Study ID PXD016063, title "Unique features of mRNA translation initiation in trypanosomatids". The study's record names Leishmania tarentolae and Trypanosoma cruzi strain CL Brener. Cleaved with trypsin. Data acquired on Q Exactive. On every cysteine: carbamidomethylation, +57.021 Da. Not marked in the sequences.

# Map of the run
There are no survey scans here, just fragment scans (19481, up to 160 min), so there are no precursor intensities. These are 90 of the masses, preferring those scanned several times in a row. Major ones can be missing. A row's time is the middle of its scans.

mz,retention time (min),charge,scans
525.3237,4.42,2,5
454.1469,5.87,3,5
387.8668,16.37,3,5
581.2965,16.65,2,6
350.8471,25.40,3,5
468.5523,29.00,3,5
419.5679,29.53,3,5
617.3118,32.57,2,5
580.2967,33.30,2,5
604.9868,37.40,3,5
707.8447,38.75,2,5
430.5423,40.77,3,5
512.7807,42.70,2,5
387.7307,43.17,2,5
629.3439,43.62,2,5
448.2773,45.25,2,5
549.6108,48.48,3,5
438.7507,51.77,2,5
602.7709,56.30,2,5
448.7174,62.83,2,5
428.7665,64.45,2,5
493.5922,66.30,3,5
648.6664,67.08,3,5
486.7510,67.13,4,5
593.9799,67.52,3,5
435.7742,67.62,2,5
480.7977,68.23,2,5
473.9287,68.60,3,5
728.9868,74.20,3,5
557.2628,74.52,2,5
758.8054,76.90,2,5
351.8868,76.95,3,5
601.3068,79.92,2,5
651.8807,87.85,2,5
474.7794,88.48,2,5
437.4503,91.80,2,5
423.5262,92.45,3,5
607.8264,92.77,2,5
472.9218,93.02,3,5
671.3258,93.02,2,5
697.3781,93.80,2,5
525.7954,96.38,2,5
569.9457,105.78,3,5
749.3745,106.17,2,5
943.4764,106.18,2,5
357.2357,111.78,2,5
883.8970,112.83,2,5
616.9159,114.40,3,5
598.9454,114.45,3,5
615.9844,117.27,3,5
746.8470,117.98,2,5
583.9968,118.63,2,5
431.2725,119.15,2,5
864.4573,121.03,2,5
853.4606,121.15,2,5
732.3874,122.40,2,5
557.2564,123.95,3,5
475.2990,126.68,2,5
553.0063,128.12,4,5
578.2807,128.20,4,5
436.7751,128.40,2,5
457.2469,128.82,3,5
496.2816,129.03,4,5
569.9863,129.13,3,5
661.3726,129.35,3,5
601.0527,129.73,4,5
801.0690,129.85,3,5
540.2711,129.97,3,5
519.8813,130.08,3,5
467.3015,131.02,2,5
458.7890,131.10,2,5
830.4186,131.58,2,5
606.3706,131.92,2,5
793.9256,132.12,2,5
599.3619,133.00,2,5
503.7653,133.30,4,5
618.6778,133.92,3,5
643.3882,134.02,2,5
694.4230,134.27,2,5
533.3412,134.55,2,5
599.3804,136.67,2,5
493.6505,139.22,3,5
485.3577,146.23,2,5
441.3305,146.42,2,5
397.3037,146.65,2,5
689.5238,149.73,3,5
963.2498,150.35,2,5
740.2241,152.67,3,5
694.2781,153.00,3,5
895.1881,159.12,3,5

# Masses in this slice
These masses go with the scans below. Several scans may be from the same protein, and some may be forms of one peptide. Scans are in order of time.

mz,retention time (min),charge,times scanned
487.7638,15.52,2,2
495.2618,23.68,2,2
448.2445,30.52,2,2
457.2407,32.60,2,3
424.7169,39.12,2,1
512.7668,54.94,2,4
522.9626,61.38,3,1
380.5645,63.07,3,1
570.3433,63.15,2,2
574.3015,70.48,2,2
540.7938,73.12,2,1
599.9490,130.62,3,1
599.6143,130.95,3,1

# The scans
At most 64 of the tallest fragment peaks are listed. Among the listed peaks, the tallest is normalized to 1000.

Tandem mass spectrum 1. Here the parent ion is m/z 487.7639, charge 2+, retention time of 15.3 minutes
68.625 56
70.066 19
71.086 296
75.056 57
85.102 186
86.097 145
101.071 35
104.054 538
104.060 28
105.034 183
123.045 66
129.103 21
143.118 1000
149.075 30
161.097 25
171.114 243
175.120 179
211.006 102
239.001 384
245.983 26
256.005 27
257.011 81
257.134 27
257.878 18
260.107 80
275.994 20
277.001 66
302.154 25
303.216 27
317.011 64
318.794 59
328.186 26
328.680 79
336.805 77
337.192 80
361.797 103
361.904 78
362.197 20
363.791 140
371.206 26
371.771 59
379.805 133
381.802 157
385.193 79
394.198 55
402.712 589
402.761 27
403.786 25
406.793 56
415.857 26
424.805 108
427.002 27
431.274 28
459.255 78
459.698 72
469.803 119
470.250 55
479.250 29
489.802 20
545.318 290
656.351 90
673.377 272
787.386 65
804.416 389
Sequences that fit:
- GIMQNQKR	high
From: Eukaryotic translation initiation factor 1A, putative (Tc00.1047053506743.4, Q4DPQ3, Trypanosoma cruzi)
Fragment annotation:
| m/z | ion |
|---|---|
| 86.097 | imm. L/I |
| 101.071 | imm. Q |
| 104.054 | imm. M |
| 143.118 | a2 |
| 171.114 | b2 |
| 175.120 | y1 |
| 260.107 | int. MQ |
| 302.154 | b3 |
| 303.216 | y2 |
| 328.680 | y5-NH3 2+ |
| 337.192 | y5 2+ |
| 371.206 | int. NQK |
| 394.198 | y6-NH3 2+ |
| 402.712 | y6 2+ |
| 431.274 | y3 |
| 459.255 | y7 2+ |
| 479.250 | prec-NH3 2+ |
| 545.318 | y4 |
| 656.351 | y5-NH3 |
| 673.377 | y5 |
| 787.386 | y6-NH3 |
| 804.416 | y6 |

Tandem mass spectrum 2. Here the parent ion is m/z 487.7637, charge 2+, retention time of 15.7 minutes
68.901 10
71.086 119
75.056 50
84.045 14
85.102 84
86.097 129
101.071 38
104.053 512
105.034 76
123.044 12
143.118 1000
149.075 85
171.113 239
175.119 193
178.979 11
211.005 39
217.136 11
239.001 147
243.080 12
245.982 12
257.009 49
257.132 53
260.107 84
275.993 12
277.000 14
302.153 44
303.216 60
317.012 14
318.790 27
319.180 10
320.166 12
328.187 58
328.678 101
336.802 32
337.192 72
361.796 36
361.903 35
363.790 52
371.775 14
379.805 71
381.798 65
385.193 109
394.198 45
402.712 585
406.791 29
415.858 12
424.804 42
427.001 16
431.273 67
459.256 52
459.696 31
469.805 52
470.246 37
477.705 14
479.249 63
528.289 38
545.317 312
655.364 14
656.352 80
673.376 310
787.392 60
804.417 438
The same precursor as scan 1 and at about the same time. Shared peaks include scan 1's y2, y3, y4, y5, y5 2+, y6, y6 2+ and y7 2+.
Sequences that fit:
- GIMQNQKR	high
From: Eukaryotic translation initiation factor 1A, putative (Tc00.1047053506743.4, Q4DPQ3, Trypanosoma cruzi)
Fragment annotation:
| m/z | ion |
|---|---|
| 84.045 | imm. Q-NH3 |
| 86.097 | imm. L/I |
| 101.071 | imm. Q |
| 104.053 | imm. M |
| 143.118 | a2 |
| 171.113 | b2 |
| 175.119 | y1 |
| 260.107 | int. MQ |
| 302.153 | b3 |
| 303.216 | y2 |
| 328.678 | y5-NH3 2+ |
| 337.192 | y5 2+ |
| 394.198 | y6-NH3 2+ |
| 402.712 | y6 2+ |
| 431.273 | y3 |
| 459.256 | y7 2+ |
| 479.249 | prec-NH3 2+ |
| 528.289 | y4-NH3 |
| 545.317 | y4 |
| 656.352 | y5-NH3 |
| 673.376 | y5 |
| 787.392 | y6-NH3 |
| 804.417 | y6 |

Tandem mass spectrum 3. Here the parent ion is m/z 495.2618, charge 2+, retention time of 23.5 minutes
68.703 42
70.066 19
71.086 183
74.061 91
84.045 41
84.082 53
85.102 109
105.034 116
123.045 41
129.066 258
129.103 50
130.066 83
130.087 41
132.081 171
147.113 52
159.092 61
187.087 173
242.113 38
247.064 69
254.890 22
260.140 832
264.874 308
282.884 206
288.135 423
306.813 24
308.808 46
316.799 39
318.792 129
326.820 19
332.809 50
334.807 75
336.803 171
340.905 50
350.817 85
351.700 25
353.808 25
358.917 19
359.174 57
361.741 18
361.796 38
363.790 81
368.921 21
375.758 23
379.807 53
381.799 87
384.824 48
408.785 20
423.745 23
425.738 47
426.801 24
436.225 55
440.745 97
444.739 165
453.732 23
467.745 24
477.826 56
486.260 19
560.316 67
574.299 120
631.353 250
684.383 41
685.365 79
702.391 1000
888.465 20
Sequences that fit:
- TWAAARGEK	high
From: RRM domain-containing protein (Tc00.1047053508689.20, Q4CUG4, Trypanosoma cruzi)
Fragment annotation:
| m/z | ion |
|---|---|
| 74.061 | a1 |
| 84.045 | imm. E-H2O |
| 84.082 | imm. K-NH3 |
| 129.103 | y1-H2O |
| 130.087 | y1-NH3 |
| 147.113 | y1 |
| 159.092 | imm. W |
| 260.140 | a2 |
| 288.135 | b2 |
| 351.700 | y7 2+ |
| 359.174 | b3 |
| 436.225 | y8-NH3 2+ |
| 444.739 | y8 2+ |
| 486.260 | prec-H2O 2+ |
| 560.316 | y5 |
| 631.353 | y6 |
| 684.383 | y7-H2O |
| 685.365 | y7-NH3 |
| 702.391 | y7 |
| 888.465 | y8 |

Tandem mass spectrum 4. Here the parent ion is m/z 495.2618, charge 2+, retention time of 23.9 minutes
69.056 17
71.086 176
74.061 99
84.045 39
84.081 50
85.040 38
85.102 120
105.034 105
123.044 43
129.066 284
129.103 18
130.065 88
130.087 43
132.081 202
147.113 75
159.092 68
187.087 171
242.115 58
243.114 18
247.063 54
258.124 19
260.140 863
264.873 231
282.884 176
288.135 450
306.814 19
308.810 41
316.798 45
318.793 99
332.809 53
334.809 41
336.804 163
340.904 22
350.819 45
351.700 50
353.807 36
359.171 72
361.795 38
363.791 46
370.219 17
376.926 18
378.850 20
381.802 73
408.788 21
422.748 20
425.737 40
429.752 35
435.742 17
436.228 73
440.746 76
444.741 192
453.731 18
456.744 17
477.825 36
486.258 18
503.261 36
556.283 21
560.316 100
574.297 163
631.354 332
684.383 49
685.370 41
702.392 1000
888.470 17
Same precursor as scan 3 and at about the same time. The peaks in common include that scan's b3, y1, y5, y6, y7, y7 2+, y8 and y8 2+.
Sequences that fit:
- TWAAARGEK	high
From: RRM domain-containing protein (Tc00.1047053508689.20, Q4CUG4, Trypanosoma cruzi)
Fragment annotation:
| m/z | ion |
|---|---|
| 74.061 | a1 |
| 84.045 | imm. E-H2O |
| 84.081 | imm. K-NH3 |
| 129.103 | y1-H2O |
| 130.087 | y1-NH3 |
| 147.113 | y1 |
| 159.092 | imm. W |
| 258.124 | int. WA |
| 260.140 | a2 |
| 288.135 | b2 |
| 351.700 | y7 2+ |
| 359.171 | b3 |
| 370.219 | int. AAAR |
| 436.228 | y8-NH3 2+ |
| 444.741 | y8 2+ |
| 486.258 | prec-H2O 2+ |
| 560.316 | y5 |
| 631.354 | y6 |
| 684.383 | y7-H2O |
| 685.370 | y7-NH3 |
| 702.392 | y7 |
| 888.470 | y8 |

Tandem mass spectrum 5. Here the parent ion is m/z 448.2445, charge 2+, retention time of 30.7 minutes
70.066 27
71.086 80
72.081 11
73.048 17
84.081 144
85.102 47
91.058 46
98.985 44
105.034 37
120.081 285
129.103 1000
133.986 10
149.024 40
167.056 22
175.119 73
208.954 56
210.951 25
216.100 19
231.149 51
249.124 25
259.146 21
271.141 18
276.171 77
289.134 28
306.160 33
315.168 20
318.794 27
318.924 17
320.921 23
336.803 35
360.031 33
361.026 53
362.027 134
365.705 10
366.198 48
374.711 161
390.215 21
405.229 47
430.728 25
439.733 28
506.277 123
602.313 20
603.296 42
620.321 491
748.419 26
Sequences that fit:
- FKNTVMR	high
From: RRM domain-containing protein (Tc00.1047053508689.20, Q4CUG4, Trypanosoma cruzi)
Fragment annotation:
| m/z | ion |
|---|---|
| 72.081 | imm. V |
| 84.081 | imm. K-NH3 |
| 120.081 | imm. F |
| 175.119 | y1 |
| 216.100 | int. NT |
| 259.146 | b2-NH3 |
| 276.171 | b2 |
| 289.134 | y2-NH3 |
| 306.160 | y2 |
| 315.168 | int. NTV |
| 365.705 | y6-H2O 2+ |
| 366.198 | y6-NH3 2+ |
| 374.711 | y6 2+ |
| 390.215 | b3 |
| 405.229 | y3 |
| 439.733 | prec-NH3 2+ |
| 506.277 | y4 |
| 602.313 | y5-H2O |
| 603.296 | y5-NH3 |
| 620.321 | y5 |
| 748.419 | y6 |

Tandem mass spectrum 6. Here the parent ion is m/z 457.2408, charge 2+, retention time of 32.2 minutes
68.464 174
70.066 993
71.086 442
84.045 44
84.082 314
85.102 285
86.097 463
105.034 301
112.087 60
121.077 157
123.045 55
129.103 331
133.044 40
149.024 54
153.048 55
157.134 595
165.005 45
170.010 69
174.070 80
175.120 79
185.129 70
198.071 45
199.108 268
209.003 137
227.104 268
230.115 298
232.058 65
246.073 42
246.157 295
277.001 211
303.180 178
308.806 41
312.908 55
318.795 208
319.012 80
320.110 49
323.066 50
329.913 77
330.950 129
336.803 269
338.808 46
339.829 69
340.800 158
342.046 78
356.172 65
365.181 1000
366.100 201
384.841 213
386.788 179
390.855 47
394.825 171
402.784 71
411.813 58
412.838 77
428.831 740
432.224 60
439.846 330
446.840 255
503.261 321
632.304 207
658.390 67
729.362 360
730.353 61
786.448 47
Sequences that fit:
- ALPEAEQR	high
From: RRM domain-containing protein (Tc00.1047053508689.20, Q4CUG4, Trypanosoma cruzi)
Fragment annotation:
| m/z | ion |
|---|---|
| 70.066 | imm. P |
| 84.045 | imm. E-H2O |
| 86.097 | imm. L/I |
| 112.087 | imm. R-NH3 |
| 157.134 | a2 |
| 175.120 | y1 |
| 185.129 | b2 |
| 303.180 | y2 |
| 356.172 | y6-H2O 2+ |
| 365.181 | y6 2+ |
| 432.224 | y3 |
| 503.261 | y4 |
| 632.304 | y5 |
| 729.362 | y6 |

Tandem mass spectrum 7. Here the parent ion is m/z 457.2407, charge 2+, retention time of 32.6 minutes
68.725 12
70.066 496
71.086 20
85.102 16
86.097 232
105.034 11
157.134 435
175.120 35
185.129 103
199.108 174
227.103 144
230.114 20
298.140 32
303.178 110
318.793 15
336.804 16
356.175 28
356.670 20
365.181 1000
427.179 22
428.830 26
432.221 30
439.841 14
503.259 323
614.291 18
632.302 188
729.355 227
Same precursor as scan 6 and at about the same time. The peaks in common include that scan's b2, y1, y2, y3, y4, y5, y6 and y6 2+.
Sequences that fit:
- ALPEAEQR	high
From: RRM domain-containing protein (Tc00.1047053508689.20, Q4CUG4, Trypanosoma cruzi)
Fragment annotation:
| m/z | ion |
|---|---|
| 70.066 | imm. P |
| 86.097 | imm. L/I |
| 157.134 | a2 |
| 175.120 | y1 |
| 185.129 | b2 |
| 199.108 | int. PE-CO |
| 227.103 | int. PE |
| 298.140 | int. PEA |
| 303.178 | y2 |
| 356.175 | y6-H2O 2+ |
| 356.670 | y6-NH3 2+ |
| 365.181 | y6 2+ |
| 432.221 | y3 |
| 503.259 | y4 |
| 614.291 | y5-H2O |
| 632.302 | y5 |
| 729.355 | y6 |

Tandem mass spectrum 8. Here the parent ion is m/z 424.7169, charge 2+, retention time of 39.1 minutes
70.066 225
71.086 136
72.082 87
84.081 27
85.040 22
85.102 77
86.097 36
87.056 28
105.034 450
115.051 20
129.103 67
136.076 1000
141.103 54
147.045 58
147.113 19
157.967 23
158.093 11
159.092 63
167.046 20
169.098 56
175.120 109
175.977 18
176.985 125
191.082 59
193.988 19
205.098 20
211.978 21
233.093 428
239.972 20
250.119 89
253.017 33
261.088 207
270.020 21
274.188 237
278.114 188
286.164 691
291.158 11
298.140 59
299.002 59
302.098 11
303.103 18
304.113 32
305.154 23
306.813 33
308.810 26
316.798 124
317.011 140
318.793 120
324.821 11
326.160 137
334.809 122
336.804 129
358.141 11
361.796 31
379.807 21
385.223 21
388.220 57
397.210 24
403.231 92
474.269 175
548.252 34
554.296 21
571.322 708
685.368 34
Sequences that fit:
- YNPAEVR	high
From: Eukaryotic translation initiation factor 1A, putative (Tc00.1047053506743.4, Q4DPQ3, Trypanosoma cruzi)
Fragment annotation:
| m/z | ion |
|---|---|
| 70.066 | imm. P |
| 72.082 | imm. V |
| 87.056 | imm. N |
| 136.076 | imm. Y |
| 141.103 | int. PA-CO |
| 158.093 | y1-NH3 |
| 169.098 | int. PA |
| 175.120 | y1 |
| 250.119 | a2 |
| 261.088 | b2-NH3 |
| 274.188 | y2 |
| 278.114 | b2 |
| 286.164 | y5 2+ |
| 298.140 | int. PAE |
| 358.141 | b3-NH3 |
| 385.223 | y3-H2O |
| 397.210 | int. PAEV |
| 403.231 | y3 |
| 474.269 | y4 |
| 554.296 | y5-NH3 |
| 571.322 | y5 |
| 685.368 | y6 |

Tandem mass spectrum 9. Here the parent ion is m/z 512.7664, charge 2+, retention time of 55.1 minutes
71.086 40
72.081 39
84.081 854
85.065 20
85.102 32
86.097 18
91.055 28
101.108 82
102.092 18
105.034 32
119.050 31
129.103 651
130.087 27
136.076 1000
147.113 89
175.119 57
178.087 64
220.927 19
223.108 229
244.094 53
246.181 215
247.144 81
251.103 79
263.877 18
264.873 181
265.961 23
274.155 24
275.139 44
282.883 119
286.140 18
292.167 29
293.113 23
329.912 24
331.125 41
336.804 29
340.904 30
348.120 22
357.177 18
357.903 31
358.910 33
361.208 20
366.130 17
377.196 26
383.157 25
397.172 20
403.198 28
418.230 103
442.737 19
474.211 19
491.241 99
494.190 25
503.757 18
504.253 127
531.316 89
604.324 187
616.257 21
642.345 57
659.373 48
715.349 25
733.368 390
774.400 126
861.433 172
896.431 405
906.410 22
Sequences that fit: unassigned

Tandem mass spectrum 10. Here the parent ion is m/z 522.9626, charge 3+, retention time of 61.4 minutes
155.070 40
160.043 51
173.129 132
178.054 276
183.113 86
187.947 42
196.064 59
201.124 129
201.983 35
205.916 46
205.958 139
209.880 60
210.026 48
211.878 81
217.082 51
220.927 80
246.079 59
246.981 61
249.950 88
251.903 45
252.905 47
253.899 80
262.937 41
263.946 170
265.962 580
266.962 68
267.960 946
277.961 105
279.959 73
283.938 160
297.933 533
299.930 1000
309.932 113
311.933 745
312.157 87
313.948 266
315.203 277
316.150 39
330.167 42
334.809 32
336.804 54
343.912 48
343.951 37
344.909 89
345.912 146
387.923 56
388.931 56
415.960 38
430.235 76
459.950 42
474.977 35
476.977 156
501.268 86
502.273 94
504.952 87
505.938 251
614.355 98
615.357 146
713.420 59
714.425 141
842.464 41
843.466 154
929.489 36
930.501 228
Sequences that fit: no reliable match
Several fragments fit a peptide of similar m/z: ISEVIADPAK, charge 2, m/z 521.79; its peaks: b2 201.124, y3 315.203, b3 330.167, y5 501.268, y6 614.355, y7 713.420, y8 842.464, y9 929.489

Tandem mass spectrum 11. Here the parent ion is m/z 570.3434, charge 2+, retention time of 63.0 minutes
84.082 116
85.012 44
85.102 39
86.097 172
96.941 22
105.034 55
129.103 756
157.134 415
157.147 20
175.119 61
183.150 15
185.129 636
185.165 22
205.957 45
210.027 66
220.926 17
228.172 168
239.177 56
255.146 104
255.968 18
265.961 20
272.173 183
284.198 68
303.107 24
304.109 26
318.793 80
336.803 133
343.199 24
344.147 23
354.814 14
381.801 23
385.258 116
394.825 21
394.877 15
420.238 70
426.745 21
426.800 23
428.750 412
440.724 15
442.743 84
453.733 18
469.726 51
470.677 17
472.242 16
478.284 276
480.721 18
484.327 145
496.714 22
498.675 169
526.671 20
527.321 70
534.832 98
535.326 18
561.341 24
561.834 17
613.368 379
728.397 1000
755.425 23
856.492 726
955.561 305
Sequences that fit:
- ALVKDEVIPR	high
From: Eukaryotic translation initiation factor 1A, putative (Tc00.1047053506743.4, Q4DPQ3, Trypanosoma cruzi)
Fragment annotation:
| m/z | ion |
|---|---|
| 84.082 | imm. K-NH3 |
| 86.097 | imm. L/I |
| 157.134 | a2 |
| 175.119 | y1 |
| 185.129 | b2 |
| 228.172 | int. VK |
| 255.146 | y2-NH3 |
| 272.173 | y2 |
| 284.198 | b3 |
| 343.199 | int. VKD |
| 344.147 | int. DEV |
| 385.258 | y3 |
| 420.238 | y7-NH3 2+ |
| 428.750 | y7 2+ |
| 472.242 | int. VKDE |
| 478.284 | y8 2+ |
| 484.327 | y4 |
| 527.321 | b5 |
| 534.832 | y9 2+ |
| 561.341 | prec-H2O 2+ |
| 561.834 | prec-NH3 2+ |
| 613.368 | y5 |
| 728.397 | y6 |
| 856.492 | y7 |
| 955.561 | y8 |

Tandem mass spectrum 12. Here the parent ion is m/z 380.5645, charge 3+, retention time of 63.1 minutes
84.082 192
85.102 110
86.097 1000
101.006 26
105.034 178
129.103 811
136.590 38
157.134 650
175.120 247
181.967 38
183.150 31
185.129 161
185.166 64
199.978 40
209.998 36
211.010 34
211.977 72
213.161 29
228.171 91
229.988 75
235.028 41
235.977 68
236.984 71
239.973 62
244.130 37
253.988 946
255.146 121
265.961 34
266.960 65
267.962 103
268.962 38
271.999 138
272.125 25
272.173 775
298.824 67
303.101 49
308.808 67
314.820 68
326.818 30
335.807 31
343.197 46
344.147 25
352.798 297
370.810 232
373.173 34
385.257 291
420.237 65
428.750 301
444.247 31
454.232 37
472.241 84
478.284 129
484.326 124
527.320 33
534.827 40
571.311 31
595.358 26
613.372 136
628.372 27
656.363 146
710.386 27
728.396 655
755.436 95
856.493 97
Same neutral mass as scan 11, in a different charge state and at about the same time. Shared peaks include scan 11's y3, y4, y5, y6, y7, y7 2+, y8 2+ and y9 2+.
Sequences that fit:
- ALVKDEVIPR	high
From: Eukaryotic translation initiation factor 1A, putative (Tc00.1047053506743.4, Q4DPQ3, Trypanosoma cruzi)
Fragment annotation:
| m/z | ion |
|---|---|
| 84.082 | imm. K-NH3 |
| 86.097 | imm. L/I |
| 136.590 | y2 2+ |
| 157.134 | a2 |
| 175.120 | y1 |
| 185.129 | b2 |
| 185.166 | int. LV-CO |
| 213.161 | int. LV |
| 228.171 | int. VK |
| 244.130 | int. KD |
| 255.146 | y2-NH3 |
| 272.173 | y2 |
| 343.197 | int. VKD |
| 344.147 | int. DEV |
| 373.173 | int. KDE |
| 385.257 | y3 |
| 420.237 | y7-NH3 2+ |
| 428.750 | y7 2+ |
| 472.241 | int. VKDE |
| 478.284 | y8 2+ |
| 484.326 | y4 |
| 527.320 | b5 |
| 534.827 | y9 2+ |
| 595.358 | y5-H2O |
| 613.372 | y5 |
| 628.372 | a6 |
| 656.363 | b6 |
| 710.386 | y6-H2O |
| 728.396 | y6 |
| 755.436 | b7 |
| 856.493 | y7 |

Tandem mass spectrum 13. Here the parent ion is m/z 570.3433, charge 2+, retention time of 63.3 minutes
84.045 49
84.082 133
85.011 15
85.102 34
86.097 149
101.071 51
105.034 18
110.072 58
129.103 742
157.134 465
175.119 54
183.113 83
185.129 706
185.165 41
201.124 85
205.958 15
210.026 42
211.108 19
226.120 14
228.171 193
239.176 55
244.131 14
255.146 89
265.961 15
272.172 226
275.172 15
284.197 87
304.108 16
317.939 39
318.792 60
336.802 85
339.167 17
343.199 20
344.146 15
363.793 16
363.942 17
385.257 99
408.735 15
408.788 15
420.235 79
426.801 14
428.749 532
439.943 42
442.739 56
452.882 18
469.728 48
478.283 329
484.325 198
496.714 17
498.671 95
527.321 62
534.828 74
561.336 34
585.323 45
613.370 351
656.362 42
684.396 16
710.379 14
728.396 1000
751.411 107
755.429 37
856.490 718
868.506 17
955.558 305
The same precursor as scan 11 and at about the same time. Recurring here: that scan's y4, y5, y6, y7, y7 2+, y8, y8 2+ and y9 2+.
Sequences that fit:
- ALVKDEVIPR	high
From: Eukaryotic translation initiation factor 1A, putative (Tc00.1047053506743.4, Q4DPQ3, Trypanosoma cruzi)
Fragment annotation:
| m/z | ion |
|---|---|
| 84.045 | imm. E-H2O |
| 84.082 | imm. K-NH3 |
| 86.097 | imm. L/I |
| 157.134 | a2 |
| 175.119 | y1 |
| 185.129 | b2 |
| 228.171 | int. VK |
| 244.131 | int. KD |
| 255.146 | y2-NH3 |
| 272.172 | y2 |
| 284.197 | b3 |
| 343.199 | int. VKD |
| 344.146 | int. DEV |
| 385.257 | y3 |
| 420.235 | y7-NH3 2+ |
| 428.749 | y7 2+ |
| 478.283 | y8 2+ |
| 484.325 | y4 |
| 527.321 | b5 |
| 534.828 | y9 2+ |
| 561.336 | prec-H2O 2+ |
| 613.370 | y5 |
| 656.362 | b6 |
| 710.379 | y6-H2O |
| 728.396 | y6 |
| 755.429 | b7 |
| 856.490 | y7 |
| 955.558 | y8 |

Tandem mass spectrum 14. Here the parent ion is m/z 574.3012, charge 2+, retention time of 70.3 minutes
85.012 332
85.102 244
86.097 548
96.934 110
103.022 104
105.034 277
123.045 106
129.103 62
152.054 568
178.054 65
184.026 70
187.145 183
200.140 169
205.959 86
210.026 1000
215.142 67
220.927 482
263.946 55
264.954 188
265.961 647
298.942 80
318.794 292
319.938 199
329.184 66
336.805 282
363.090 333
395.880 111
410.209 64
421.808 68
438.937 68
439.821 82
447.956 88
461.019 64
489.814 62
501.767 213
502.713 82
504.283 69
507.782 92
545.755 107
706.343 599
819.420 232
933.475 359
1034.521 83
Sequences that fit:
- ITNISDDITR	high
From: RRM domain-containing protein (Tc00.1047053508689.20, Q4CUG4, Trypanosoma cruzi)
Fragment annotation:
| m/z | ion |
|---|---|
| 86.097 | imm. L/I |
| 187.145 | a2 |
| 215.142 | b2 |
| 329.184 | b3 |
| 504.283 | y4 |
| 706.343 | y6 |
| 819.420 | y7 |
| 933.475 | y8 |
| 1034.521 | y9 |

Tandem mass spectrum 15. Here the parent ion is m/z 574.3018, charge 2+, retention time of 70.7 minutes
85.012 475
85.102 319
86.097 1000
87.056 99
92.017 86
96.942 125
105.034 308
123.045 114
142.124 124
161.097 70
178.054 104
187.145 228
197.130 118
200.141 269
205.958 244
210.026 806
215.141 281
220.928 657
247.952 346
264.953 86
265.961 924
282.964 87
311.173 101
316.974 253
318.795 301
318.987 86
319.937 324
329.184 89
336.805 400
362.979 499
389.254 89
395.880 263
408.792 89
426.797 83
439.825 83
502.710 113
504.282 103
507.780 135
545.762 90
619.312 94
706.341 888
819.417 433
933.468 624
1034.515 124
The same precursor as scan 14 and at about the same time. Shared peaks include scan 14's b2, b3, y4, y6, y7, y8 and y9.
Sequences that fit:
- ITNISDDITR	high
From: RRM domain-containing protein (Tc00.1047053508689.20, Q4CUG4, Trypanosoma cruzi)
Fragment annotation:
| m/z | ion |
|---|---|
| 86.097 | imm. L/I |
| 87.056 | imm. N |
| 187.145 | a2 |
| 197.130 | b2-H2O |
| 215.141 | b2 |
| 311.173 | b3-H2O |
| 329.184 | b3 |
| 389.254 | y3 |
| 504.282 | y4 |
| 619.312 | y5 |
| 706.341 | y6 |
| 819.417 | y7 |
| 933.468 | y8 |
| 1034.515 | y9 |

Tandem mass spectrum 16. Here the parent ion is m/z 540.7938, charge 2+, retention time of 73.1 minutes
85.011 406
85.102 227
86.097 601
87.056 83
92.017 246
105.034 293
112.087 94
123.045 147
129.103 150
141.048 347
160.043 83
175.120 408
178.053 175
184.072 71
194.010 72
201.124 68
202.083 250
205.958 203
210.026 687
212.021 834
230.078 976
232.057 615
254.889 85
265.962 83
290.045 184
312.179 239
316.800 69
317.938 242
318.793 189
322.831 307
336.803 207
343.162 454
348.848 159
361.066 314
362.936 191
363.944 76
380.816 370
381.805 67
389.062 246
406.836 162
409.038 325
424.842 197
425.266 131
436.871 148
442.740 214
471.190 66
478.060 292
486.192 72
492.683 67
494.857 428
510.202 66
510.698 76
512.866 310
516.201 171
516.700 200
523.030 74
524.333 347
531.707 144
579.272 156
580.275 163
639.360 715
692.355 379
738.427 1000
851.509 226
Sequences that fit:
- NDIVDVIHR	high
From: Eukaryotic translation initiation factor 1A, putative (Tc00.1047053506743.4, Q4DPQ3, Trypanosoma cruzi)
Fragment annotation:
| m/z | ion |
|---|---|
| 86.097 | imm. L/I |
| 87.056 | a1 |
| 112.087 | imm. R-NH3 |
| 175.120 | y1 |
| 202.083 | a2 |
| 230.078 | b2 |
| 312.179 | y2 |
| 343.162 | b3 |
| 425.266 | y3 |
| 524.333 | y4 |
| 639.360 | y5 |
| 738.427 | y6 |
| 851.509 | y7 |

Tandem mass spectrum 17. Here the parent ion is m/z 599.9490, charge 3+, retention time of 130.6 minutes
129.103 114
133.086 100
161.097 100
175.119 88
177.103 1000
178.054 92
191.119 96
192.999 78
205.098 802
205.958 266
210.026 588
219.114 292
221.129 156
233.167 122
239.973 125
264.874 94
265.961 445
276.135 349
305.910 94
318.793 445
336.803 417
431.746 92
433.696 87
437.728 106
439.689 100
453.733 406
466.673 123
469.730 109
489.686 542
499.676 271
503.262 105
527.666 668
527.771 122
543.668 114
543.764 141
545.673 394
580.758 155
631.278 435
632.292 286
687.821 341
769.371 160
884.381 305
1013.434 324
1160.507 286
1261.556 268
Sequences that fit:
- GFAFITFEDHEQAER with an M+1 precursor	high
From: RRM domain-containing protein (Tc00.1047053508689.20, Q4CUG4, Trypanosoma cruzi)
Fragment annotation:
| m/z | ion |
|---|---|
| 175.119 | y1 |
| 177.103 | a2 |
| 191.119 | int. FA-CO |
| 205.098 | b2 |
| 219.114 | int. FA |
| 276.135 | b3 |
| 433.696 | y7-H2O 2+ |
| 503.262 | y4 |
| 580.758 | y9 2+ |
| 631.278 | y10 2+ |
| 632.292 | y5 |
| 687.821 | y11 2+ |
| 769.371 | y6 |
| 884.381 | y7 |
| 1013.434 | y8 |
| 1160.507 | y9 |
| 1261.556 | y10 |

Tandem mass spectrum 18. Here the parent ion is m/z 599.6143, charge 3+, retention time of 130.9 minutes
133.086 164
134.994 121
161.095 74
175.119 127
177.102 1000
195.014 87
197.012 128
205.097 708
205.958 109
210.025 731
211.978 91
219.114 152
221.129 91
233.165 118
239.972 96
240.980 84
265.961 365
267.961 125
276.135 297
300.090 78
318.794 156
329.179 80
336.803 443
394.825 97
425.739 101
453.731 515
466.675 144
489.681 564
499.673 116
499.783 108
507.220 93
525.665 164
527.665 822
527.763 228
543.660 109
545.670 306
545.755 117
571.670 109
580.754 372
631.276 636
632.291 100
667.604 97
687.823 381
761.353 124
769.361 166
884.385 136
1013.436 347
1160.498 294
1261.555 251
Sequences that fit:
- GFAFITFEDHEQAER	high
From: RRM domain-containing protein (Tc00.1047053508689.20, Q4CUG4, Trypanosoma cruzi)
Fragment annotation:
| m/z | ion |
|---|---|
| 175.119 | y1 |
| 177.102 | a2 |
| 205.097 | b2 |
| 219.114 | int. FA |
| 276.135 | b3 |
| 507.220 | y8 2+ |
| 580.754 | y9 2+ |
| 631.276 | y10 2+ |
| 632.291 | y5 |
| 687.823 | y11 2+ |
| 761.353 | y12 2+ |
| 769.361 | y6 |
| 884.385 | y7 |
| 1013.436 | y8 |
| 1160.498 | y9 |
| 1261.555 | y10 |

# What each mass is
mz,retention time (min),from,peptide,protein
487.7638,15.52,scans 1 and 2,GIMQNQKR,"Eukaryotic translation initiation factor 1A, putative (Q4DPQ3)"
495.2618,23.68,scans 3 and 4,TWAAARGEK,RRM domain-containing protein (Q4CUG4)
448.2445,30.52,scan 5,FKNTVMR,RRM domain-containing protein (Q4CUG4)
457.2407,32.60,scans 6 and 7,ALPEAEQR,RRM domain-containing protein (Q4CUG4)
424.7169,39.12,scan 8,YNPAEVR,"Eukaryotic translation initiation factor 1A, putative (Q4DPQ3)"
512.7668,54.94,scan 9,unassigned,-
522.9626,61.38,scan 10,unassigned,-
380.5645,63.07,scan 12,ALVKDEVIPR,"Eukaryotic translation initiation factor 1A, putative (Q4DPQ3)"
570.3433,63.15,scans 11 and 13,ALVKDEVIPR,"Eukaryotic translation initiation factor 1A, putative (Q4DPQ3)"
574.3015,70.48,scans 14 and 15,ITNISDDITR,RRM domain-containing protein (Q4CUG4)
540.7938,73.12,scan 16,NDIVDVIHR,"Eukaryotic translation initiation factor 1A, putative (Q4DPQ3)"
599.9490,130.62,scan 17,GFAFITFEDHEQAER with an M+1 precursor,RRM domain-containing protein (Q4CUG4)
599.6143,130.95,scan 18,GFAFITFEDHEQAER,RRM domain-containing protein (Q4CUG4)

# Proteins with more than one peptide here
- Scans 1, 2, 8, 11, 12, 13 and 16: 4 peptides of Eukaryotic translation initiation factor 1A, putative (Tc00.1047053506743.4, Q4DPQ3, Trypanosoma cruzi). These scans cover residues 19-26 and 91-116 of its 161 residues.
- Scans 3, 4, 5, 6, 7, 14, 15, 17 and 18: 5 peptides of RRM domain-containing protein (Tc00.1047053508689.20, Q4CUG4, Trypanosoma cruzi). These scans cover residues 167-175, 190-199, 229-243, 254-260 and 264-271 of its 273 residues.